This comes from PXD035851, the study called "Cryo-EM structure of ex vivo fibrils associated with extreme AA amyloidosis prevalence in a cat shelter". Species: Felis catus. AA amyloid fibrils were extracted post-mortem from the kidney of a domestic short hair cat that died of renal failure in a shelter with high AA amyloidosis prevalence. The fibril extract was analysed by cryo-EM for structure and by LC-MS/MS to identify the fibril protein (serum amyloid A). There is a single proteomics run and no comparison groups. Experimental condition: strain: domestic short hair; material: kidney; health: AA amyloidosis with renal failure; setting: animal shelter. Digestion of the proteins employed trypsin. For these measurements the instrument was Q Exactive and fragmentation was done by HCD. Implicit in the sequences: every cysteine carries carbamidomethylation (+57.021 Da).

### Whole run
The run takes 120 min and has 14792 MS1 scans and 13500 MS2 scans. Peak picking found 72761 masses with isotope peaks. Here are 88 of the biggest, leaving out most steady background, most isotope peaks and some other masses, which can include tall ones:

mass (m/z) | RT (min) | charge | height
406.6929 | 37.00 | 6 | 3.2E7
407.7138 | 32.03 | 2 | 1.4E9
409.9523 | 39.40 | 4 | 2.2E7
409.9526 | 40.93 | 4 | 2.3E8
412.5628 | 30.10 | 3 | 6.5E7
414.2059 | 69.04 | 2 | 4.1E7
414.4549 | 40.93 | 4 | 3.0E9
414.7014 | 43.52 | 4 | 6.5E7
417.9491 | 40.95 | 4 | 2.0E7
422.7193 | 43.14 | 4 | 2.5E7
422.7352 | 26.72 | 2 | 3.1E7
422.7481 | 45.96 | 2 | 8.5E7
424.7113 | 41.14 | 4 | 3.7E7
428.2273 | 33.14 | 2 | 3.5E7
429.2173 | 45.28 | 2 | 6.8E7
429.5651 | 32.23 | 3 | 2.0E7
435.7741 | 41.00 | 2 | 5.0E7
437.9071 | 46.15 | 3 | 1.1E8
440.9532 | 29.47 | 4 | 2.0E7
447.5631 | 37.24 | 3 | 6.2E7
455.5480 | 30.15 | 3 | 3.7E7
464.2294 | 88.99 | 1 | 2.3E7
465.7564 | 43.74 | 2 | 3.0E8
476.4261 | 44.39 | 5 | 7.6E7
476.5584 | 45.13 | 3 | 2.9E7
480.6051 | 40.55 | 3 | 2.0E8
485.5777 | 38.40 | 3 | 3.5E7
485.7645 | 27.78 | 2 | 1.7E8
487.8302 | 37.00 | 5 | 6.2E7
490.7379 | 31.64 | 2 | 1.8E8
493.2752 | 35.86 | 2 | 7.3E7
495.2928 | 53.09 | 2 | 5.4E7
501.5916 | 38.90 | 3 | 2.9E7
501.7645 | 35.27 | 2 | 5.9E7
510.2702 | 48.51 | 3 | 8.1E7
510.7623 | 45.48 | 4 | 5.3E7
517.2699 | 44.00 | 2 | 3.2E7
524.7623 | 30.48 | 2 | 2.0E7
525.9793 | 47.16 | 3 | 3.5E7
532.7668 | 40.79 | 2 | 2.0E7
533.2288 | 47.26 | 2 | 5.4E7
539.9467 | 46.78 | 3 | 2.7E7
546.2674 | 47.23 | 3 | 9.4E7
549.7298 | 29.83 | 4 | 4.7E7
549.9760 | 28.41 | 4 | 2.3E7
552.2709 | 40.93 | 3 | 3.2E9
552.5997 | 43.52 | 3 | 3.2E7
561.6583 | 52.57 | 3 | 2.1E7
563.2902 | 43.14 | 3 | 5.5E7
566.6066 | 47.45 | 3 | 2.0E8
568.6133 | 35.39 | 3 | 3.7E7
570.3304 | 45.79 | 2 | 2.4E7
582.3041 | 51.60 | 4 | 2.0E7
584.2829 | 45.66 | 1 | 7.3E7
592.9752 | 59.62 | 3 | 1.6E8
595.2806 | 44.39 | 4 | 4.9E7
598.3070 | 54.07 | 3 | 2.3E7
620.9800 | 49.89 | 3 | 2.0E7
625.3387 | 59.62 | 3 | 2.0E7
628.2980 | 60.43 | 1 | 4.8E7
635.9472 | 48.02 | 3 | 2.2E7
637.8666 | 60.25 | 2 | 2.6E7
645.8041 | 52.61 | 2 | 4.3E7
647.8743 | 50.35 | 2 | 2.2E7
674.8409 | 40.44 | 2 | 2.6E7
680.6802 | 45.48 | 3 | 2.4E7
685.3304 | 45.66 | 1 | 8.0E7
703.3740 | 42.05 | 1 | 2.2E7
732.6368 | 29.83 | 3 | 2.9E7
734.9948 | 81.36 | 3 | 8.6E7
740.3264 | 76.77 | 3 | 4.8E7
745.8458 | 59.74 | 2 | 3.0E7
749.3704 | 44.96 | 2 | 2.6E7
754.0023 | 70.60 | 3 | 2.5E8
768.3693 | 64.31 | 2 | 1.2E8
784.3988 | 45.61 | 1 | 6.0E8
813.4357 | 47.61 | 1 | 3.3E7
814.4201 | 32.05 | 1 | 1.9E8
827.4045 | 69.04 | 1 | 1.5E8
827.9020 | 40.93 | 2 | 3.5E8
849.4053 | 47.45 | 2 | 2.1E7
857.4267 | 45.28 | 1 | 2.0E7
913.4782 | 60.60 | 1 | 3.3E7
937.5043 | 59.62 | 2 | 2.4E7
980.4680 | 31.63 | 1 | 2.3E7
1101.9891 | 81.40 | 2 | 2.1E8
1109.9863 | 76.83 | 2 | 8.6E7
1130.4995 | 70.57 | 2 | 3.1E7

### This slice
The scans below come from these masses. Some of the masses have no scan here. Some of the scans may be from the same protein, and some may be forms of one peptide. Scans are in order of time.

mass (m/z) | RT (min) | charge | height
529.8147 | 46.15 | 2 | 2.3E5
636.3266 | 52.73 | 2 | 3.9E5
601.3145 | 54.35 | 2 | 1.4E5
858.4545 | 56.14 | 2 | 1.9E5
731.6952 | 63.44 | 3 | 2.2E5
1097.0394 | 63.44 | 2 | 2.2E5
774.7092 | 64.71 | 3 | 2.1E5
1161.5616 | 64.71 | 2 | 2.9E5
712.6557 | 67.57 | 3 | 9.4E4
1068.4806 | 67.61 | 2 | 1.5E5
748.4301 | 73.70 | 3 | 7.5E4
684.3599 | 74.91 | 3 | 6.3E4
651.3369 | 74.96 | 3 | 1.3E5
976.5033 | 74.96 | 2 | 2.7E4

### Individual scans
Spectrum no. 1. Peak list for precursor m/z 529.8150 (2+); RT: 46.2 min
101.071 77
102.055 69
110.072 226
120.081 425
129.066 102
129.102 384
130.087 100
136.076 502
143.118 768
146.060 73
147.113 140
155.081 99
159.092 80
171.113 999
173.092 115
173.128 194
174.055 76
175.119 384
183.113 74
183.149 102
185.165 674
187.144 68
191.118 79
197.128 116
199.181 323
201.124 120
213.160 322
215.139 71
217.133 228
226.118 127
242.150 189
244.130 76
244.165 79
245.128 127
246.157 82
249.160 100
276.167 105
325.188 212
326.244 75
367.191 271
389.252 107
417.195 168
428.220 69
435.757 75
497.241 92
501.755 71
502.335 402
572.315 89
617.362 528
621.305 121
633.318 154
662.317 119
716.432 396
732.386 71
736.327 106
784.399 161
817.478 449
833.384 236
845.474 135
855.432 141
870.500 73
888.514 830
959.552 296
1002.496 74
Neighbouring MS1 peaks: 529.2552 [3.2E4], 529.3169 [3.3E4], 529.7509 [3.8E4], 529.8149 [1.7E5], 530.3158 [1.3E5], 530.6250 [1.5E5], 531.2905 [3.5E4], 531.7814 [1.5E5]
Peptide: VAATVDLITR - firm
Labelled peaks: a2 143.118, internal AT-H2O 155.081, b2 171.113, internal AT 173.092, internal TV-CO 173.128, y1 175.119, internal TV-H2O 183.113, internal IT-CO 187.144, internal IT-H2O 197.128, internal TV 201.124, internal IT 215.139, internal AAT-H2O 226.118, b3 242.150, internal AAT 244.130, y2 276.167, b4-H2O 325.188, y3 389.252, y8-H2O++ 435.757, y4 502.335, y5 617.362, y6 716.432, y7 817.478, y8-H2O 870.500, y8 888.514, y9 959.552

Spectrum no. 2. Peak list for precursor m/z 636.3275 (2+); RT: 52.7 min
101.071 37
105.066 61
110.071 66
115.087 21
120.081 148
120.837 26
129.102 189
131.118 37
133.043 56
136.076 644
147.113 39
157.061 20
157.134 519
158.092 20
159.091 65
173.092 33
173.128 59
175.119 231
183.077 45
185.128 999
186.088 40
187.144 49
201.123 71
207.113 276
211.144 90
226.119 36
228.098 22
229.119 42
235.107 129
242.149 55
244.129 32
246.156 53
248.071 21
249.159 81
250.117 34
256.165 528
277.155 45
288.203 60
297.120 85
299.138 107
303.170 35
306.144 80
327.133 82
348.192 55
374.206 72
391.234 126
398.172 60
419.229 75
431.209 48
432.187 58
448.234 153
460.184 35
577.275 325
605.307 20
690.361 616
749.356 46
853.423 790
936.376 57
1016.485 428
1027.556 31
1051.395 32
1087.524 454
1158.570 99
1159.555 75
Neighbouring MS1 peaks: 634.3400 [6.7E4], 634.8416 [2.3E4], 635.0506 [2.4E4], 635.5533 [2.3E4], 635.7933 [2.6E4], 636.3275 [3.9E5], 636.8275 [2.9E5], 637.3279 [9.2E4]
Peptide: LAAYYIECIR - firm
Labelled peaks: imm. C(cam) 133.043, imm. Y 136.076, a2 157.134, y1-NH3 158.092, y1 175.119, b2 185.128, internal AY-CO 207.113, internal AY 235.107, internal YI-CO 249.159, b3 256.165, internal YI 277.155, y2 288.203, internal YY-CO 299.138, internal AAY 306.144, internal YY 327.133, a4 391.234, internal AYY 398.172, b4 419.229, y3-NH3 431.209, y3 448.234, y4 577.275, y5 690.361, y6 853.423, y7 1016.485, y8 1087.524, y9 1158.570

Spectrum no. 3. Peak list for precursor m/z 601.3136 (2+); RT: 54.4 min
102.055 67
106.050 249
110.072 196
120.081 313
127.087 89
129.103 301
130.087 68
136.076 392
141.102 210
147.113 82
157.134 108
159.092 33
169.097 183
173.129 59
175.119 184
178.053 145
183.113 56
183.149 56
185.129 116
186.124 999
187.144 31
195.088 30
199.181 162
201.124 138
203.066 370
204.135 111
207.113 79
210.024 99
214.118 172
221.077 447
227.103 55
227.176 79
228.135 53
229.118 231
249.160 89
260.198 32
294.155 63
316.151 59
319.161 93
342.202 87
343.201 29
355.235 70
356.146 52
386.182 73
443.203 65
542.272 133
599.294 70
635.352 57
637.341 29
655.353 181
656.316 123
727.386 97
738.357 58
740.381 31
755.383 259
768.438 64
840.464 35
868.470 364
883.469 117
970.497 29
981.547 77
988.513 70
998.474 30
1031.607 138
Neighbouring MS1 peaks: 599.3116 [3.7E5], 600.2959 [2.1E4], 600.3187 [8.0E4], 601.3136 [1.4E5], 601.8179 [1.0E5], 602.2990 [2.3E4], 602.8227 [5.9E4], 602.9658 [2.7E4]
Peptide: NVTFHGVLLDS - firm
Labelled peaks: y1 106.050, imm. H 110.072, imm. F 120.081, internal VT-CO 173.129, internal VT-H2O 183.113, a2 186.124, internal HG 195.088, internal LL-CO 199.181, internal VT 201.124, y2-H2O 203.066, b2 214.118, y2 221.077, internal LL 227.176, internal LD 229.118, internal HGV 294.155, y3-H2O 316.151, internal LLD 342.202, internal TFH 386.182, internal TFHG 443.203, b5 599.294, b6 656.316, a7 727.386, b7-NH3 738.357, b7 755.383, b8 868.470, y9-H2O 970.497, b9 981.547, y9 988.513

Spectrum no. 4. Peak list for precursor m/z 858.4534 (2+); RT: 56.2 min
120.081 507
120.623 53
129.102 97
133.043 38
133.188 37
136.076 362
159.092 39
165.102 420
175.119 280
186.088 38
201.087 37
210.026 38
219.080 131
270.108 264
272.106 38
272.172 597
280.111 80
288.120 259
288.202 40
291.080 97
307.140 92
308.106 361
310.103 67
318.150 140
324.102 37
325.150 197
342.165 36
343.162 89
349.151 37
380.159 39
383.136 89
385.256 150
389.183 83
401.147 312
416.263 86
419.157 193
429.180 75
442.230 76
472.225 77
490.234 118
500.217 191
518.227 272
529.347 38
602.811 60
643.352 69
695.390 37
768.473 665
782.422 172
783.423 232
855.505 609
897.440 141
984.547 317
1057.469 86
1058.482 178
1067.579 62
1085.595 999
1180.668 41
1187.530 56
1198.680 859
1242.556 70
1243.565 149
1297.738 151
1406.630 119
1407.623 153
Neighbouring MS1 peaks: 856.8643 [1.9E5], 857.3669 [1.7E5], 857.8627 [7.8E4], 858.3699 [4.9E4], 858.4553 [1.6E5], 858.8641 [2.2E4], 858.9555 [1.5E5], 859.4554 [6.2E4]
Peptide: EASMVITESPAALQLR - firm
Labelled peaks: y1 175.119, b2 201.087, internal SM 219.080, b3-H2O 270.108, b3 288.120, y2 288.202, internal SMV 318.150, internal ASMV 389.183, b4-H2O 401.147, y3 416.263, b4 419.157, a5 490.234, b5-H2O 500.217, b5 518.227, y4 529.347, y7 768.473, y8 855.505, y9 984.547, y10-H2O 1067.579, y10 1085.595, y11-H2O 1180.668, y11 1198.680, y12 1297.738

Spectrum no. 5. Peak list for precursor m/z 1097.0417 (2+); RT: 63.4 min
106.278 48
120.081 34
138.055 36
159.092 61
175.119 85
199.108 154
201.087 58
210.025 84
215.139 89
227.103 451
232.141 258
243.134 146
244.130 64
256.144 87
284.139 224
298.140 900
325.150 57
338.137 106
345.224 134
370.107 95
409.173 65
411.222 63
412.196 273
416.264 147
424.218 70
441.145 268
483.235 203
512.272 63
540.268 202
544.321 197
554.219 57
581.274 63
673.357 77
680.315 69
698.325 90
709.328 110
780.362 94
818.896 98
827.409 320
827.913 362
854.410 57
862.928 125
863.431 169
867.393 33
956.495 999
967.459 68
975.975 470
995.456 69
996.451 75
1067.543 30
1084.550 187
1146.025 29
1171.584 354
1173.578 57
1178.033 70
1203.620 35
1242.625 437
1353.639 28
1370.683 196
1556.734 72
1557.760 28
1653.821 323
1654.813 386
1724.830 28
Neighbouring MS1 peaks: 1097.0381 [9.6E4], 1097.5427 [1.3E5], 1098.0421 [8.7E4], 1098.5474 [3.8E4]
Peptide: LEPEAPWQASQPWEQALGR - firm
Labelled peaks: imm. W 159.092, y1 175.119, internal EP-CO 199.108, internal EA 201.087, a2 215.139, internal EP 227.103, y2 232.141, b2 243.134, internal PW-CO 256.144, internal PW 284.139, internal PEA 298.140, y3 345.224, internal PWQ 412.196, y4 416.264, internal APWQ 483.235, a5 512.272, b5 540.268, y5 544.321, internal PEAPW 581.274, y6 673.357, internal PWQASQ 698.325, internal PEAPWQ 709.328, y14-NH3++ 818.896, y14++ 827.409, y14++ M+1 827.913, y15-NH3++ 854.410, y15++ 862.928, y15++ M+1 863.431, y8 956.495, y17-NH3++ 967.459, y17++ 975.975, y9 1084.550, y10 1171.584, y11 1242.625, y12-NH3 1353.639, y12 1370.683, y14 1653.821, y14 M+1 1654.813, y15 1724.830

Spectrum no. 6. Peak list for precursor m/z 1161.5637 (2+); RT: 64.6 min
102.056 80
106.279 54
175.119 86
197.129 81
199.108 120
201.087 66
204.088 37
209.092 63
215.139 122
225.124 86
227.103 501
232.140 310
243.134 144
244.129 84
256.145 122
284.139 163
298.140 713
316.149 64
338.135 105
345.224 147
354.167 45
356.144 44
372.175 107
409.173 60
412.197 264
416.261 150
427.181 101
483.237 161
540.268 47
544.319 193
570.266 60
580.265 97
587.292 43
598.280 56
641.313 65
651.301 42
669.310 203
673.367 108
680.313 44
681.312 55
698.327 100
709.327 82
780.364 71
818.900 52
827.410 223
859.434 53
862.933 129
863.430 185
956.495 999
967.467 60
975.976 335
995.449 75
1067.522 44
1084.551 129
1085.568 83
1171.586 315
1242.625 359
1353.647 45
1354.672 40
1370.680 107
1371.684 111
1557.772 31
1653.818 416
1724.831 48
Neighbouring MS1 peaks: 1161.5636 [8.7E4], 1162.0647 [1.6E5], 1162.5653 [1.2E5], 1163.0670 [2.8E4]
Against scan 5, this peptide measures about 129.04 Da heavier. Recurring here: scan 5's y10, y11, y12, y14, y14++, y15, y15++ and y17++. Moved by the same mass: that scan's b2 to 372.175 (b3 here), b5 to 669.310 (b6 here).
Peptide: ELEPEAPWQASQPWEQALGR - firm
Labelled peaks: a1 102.056, y1 175.119, internal EP-CO 199.108, internal EA 201.087, internal EP-H2O 209.092, a2 215.139, b2-H2O 225.124, internal EP 227.103, y2 232.140, b2 243.134, internal PW-CO 256.145, internal PW 284.139, internal PEA 298.140, internal EPE-H2O 338.135, y3 345.224, b3-H2O 354.167, internal EPE 356.144, b3 372.175, internal PWQ 412.197, y4 416.261, internal EPEA 427.181, internal APWQ 483.237, y5 544.319, internal PWQAS 570.266, b5-H2O 580.265, a6 641.313, b6-H2O 651.301, b6 669.310, y6 673.367, internal PWQASQ 698.327, internal PEAPWQ 709.327, y14-NH3++ 818.900, y14++ 827.410, y7 859.434, y15++ 862.933, y15++ M+1 863.430, y8 956.495, y17-NH3++ 967.467, y17++ 975.976, y9-NH3 1067.522, y9 1084.551, y10 1171.586, y11 1242.625, y12-NH3 1353.647, y12 1370.680, y12 M+1 1371.684, y14 1653.818, y15 1724.831

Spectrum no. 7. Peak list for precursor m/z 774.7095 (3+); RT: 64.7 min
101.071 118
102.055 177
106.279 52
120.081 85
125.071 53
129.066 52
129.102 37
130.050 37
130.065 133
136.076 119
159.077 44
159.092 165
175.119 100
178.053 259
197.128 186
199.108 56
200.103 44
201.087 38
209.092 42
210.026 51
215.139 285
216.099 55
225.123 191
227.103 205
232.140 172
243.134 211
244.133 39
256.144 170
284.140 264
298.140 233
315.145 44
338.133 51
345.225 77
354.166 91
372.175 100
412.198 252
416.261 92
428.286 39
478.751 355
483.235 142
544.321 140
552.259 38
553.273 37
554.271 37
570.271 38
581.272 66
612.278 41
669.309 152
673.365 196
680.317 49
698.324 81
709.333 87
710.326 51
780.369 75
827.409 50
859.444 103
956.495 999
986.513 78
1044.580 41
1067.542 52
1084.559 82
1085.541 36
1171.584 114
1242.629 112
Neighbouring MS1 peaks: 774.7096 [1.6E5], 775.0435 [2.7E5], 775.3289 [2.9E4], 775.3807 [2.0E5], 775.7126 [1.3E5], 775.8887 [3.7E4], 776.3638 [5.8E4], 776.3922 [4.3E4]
Same neutral mass as scan 6, at another charge and at about the same time. Shared peaks include scan 6's y5, y6, y7, y8, y9, y10, y11 and y14++.
Peptide: ELEPEAPWQASQPWEQALGR - firm
Labelled peaks: imm. Q 101.071, a1 102.055, internal AS 159.077, imm. W 159.092, y1 175.119, internal EP-CO 199.108, internal QA 200.103, internal EA 201.087, internal EP-H2O 209.092, a2 215.139, internal SQ 216.099, b2-H2O 225.123, internal EP 227.103, y2 232.140, b2 243.134, internal PW-CO 256.144, internal PW 284.140, internal PEA 298.140, internal WQ 315.145, y3 345.225, b3-H2O 354.166, b3 372.175, internal PWQ 412.198, y4 416.261, y8++ 478.751, internal APWQ 483.235, y5 544.321, internal PWQAS 570.271, internal PEAPW 581.272, internal PWEQA 612.278, b6 669.309, y6 673.365, internal PWQASQ 698.324, internal PEAPWQ 709.333, y14++ 827.409, y7 859.444, y8 956.495, y9 1084.559, y10 1171.584, y11 1242.629

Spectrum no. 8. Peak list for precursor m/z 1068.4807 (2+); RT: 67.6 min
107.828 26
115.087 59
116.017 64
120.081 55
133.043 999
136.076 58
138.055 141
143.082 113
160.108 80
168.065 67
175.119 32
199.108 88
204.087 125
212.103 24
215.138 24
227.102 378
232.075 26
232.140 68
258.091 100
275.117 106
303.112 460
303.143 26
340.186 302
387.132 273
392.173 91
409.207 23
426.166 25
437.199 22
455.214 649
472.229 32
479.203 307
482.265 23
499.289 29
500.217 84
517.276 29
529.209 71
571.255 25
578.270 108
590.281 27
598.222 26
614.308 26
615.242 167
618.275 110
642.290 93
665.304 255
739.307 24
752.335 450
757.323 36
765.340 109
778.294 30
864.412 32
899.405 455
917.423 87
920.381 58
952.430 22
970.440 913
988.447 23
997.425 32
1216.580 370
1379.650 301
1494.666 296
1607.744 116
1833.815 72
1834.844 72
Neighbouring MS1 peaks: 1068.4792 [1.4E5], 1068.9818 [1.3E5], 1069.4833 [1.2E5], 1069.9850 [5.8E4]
Peptide: AACPELDYFVAFSSVSCGR - firm
Labelled peaks: a2 115.087, imm. F 120.081, imm. C(cam) 133.043, imm. Y 136.076, b2 143.082, y1 175.119, internal PE-CO 199.108, internal PE 227.102, internal AC 232.075, y2 232.140, internal CP 258.091, a3 275.117, b3 303.112, internal PEL 340.186, internal CPE 387.132, y3 392.173, internal DYF 426.166, internal PELD 455.214, y4 479.203, internal CPEL 500.217, b5 529.209, y5 578.270, internal PELDY 618.275, b6 642.290, y6 665.304, b7-H2O 739.307, y7 752.335, b7 757.323, internal PELDYF 765.340, y8 899.405, y16++ 917.423, b8 920.381, y9-H2O 952.430, y9 970.440, y17-H2O++ 988.447, y11 1216.580, y12 1379.650, y13 1494.666, y14 1607.744

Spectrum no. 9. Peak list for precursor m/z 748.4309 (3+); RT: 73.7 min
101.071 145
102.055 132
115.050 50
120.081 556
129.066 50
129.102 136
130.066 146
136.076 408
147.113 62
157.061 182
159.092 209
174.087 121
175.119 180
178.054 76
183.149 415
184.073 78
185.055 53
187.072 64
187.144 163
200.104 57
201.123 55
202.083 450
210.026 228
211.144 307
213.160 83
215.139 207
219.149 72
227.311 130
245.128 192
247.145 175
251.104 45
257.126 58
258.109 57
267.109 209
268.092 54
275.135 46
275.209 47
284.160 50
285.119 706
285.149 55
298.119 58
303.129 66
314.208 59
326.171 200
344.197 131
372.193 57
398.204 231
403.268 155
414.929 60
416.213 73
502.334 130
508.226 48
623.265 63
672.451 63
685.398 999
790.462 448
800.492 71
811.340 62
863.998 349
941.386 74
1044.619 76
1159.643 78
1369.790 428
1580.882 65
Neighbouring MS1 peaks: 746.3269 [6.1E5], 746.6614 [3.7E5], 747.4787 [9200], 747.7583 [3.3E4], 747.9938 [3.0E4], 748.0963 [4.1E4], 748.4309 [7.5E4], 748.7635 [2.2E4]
Peptide: NSTIVFPLPIDMLQGIVGAKK with an M+2 precursor - firm
Labelled peaks: imm. Q 101.071, imm. F 120.081, internal GA 129.066, y1-H2O 129.102, y1 147.113, a2 174.087, internal PL-CO 183.149, b2-H2O 184.073, b2-NH3 185.055, internal TI-CO 187.144, b2 202.083, internal PL 211.144, internal IV 213.160, internal TI 215.139, internal VF-CO 219.149, internal FP 245.128, internal VF 247.145, a3 275.135, y2 275.209, b3-H2O 285.119, b3 303.129, internal TIV 314.208, internal PID 326.171, internal VFP 344.197, b4-H2O 398.204, y4 403.268, b4 416.213, y5 502.334, y7 672.451, y13++ 685.398, y15++ 790.462, y8 800.492, y16++ 863.998, y10 1044.619, y11 1159.643, y13 1369.790

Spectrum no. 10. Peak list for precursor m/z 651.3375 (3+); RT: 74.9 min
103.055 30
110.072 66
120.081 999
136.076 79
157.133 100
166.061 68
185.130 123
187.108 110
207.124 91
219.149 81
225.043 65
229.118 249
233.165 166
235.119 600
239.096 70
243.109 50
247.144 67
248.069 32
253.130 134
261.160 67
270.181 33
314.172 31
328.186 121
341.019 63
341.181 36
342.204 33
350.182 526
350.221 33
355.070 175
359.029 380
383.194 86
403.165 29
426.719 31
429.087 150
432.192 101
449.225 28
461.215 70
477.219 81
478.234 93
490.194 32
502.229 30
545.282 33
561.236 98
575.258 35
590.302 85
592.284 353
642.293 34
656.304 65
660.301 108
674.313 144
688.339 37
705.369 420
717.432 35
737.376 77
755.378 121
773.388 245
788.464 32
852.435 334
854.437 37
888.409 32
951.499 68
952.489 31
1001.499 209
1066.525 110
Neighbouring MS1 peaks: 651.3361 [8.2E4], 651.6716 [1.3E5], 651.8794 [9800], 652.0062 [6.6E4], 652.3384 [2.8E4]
Peptide: IASCLEVLDVFLNQPHP - firm
Labelled peaks: imm. H 110.072, imm. F 120.081, a2 157.133, b2 185.130, internal VF-CO 219.149, internal EV 229.118, internal FL-CO 233.165, y2-H2O 235.119, internal NQ 243.109, internal VF 247.144, internal SC 248.069, y2 253.130, internal FL 261.160, internal VLD 328.186, internal LEV 342.204, y3 350.182, internal CLE 403.165, y7++ 426.719, b4 432.192, y4-NH3 461.215, internal NQPH 477.219, y4 478.234, internal SCLE 490.194, internal CLEV 502.229, b5 545.282, y5-NH3 575.258, y10++ 590.302, y5 592.284, b6-H2O 656.304, b6 674.313, y6-NH3 688.339, y6 705.369, b7-H2O 755.378, b7 773.388, y7 852.435, y8 951.499, b9 1001.499, y9 1066.525

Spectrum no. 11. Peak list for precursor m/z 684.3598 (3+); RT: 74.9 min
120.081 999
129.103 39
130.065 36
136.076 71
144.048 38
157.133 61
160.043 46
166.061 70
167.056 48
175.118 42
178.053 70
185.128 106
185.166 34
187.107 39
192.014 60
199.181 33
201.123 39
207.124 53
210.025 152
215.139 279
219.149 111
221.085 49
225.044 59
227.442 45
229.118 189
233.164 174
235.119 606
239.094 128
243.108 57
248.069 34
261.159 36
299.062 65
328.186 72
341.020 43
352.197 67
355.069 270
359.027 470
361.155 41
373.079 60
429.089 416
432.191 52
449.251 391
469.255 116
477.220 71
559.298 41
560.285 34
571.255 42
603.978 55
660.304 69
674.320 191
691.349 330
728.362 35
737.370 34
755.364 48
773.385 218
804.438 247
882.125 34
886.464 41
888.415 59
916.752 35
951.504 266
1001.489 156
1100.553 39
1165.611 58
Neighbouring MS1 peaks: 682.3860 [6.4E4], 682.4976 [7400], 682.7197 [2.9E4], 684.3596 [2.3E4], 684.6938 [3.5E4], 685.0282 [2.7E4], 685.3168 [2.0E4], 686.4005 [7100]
Against scan 10, this peptide measures about 99.07 Da heavier. Recurring here: that scan's b2, b4, b6, b7 and b9. Shifted by that mass: scan 10's y2 to 352.197 (y3 here), y3 to 449.251 (y4 here), y5 to 691.349 (y6 here), y6 to 804.438 (y7 here), y7 to 951.504 (y8 here).
Peptide: IASCLEVLDVFLNQPHPV - firm
Labelled peaks: imm. F 120.081, a2 157.133, b2 185.128, internal EV-CO 201.123, internal PH-CO 207.124, y2 215.139, internal EV 229.118, internal FL-CO 233.164, internal PH 235.119, internal NQ 243.108, internal SC 248.069, internal FL 261.159, internal VLD 328.186, y3 352.197, internal SCL 361.155, b4 432.191, y4 449.251, internal NQPH 477.220, y5-NH3 560.285, b6 674.320, y6 691.349, b7-H2O 755.364, b7 773.385, y7 804.438, b8 886.464, y8 951.504, b9 1001.489, b10 1100.553, y10 1165.611

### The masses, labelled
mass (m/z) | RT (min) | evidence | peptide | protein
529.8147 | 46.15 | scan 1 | VAATVDLITR | FASN
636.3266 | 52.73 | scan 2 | LAAYYIECIR | FASN
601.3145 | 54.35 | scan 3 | NVTFHGVLLDS | FASN
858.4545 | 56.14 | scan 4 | EASMVITESPAALQLR | STOM
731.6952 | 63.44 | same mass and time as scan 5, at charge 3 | LEPEAPWQASQPWEQALGR | NOP53
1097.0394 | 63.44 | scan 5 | LEPEAPWQASQPWEQALGR | NOP53
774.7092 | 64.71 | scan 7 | ELEPEAPWQASQPWEQALGR | NOP53
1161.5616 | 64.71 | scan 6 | ELEPEAPWQASQPWEQALGR | NOP53
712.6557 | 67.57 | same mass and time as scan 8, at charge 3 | AACPELDYFVAFSSVSCGR | FASN
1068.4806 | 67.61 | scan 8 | AACPELDYFVAFSSVSCGR | FASN
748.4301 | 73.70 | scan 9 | NSTIVFPLPIDMLQGIVGAKK with an M+2 precursor | STOM
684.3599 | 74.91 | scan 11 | IASCLEVLDVFLNQPHPV | FASN
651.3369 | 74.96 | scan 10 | IASCLEVLDVFLNQPHP | FASN
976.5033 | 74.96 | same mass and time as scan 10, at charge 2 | IASCLEVLDVFLNQPHP | FASN

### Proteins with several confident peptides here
- Scans 1, 2, 3, 8, 10 and 11: 6 peptides of Fatty acid synthase (FASN, A0ABI7YDG3). These scans cover residues 1943-1953, 2163-2181, 2243-2260, 2441-2450 and 2554-2563 of its 2668 residues.
- Scans 4 and 9: 2 peptides of Band 7 domain-containing protein (STOM, A0ABI7WYG0). These scans cover residues 262-277 and 290-310 of its 310 residues.
- Scans 5, 6 and 7: 2 peptides of Apolipoprotein E (NOP53, A0ABI7Y791). These scans cover residues 29-48 of its 293 residues.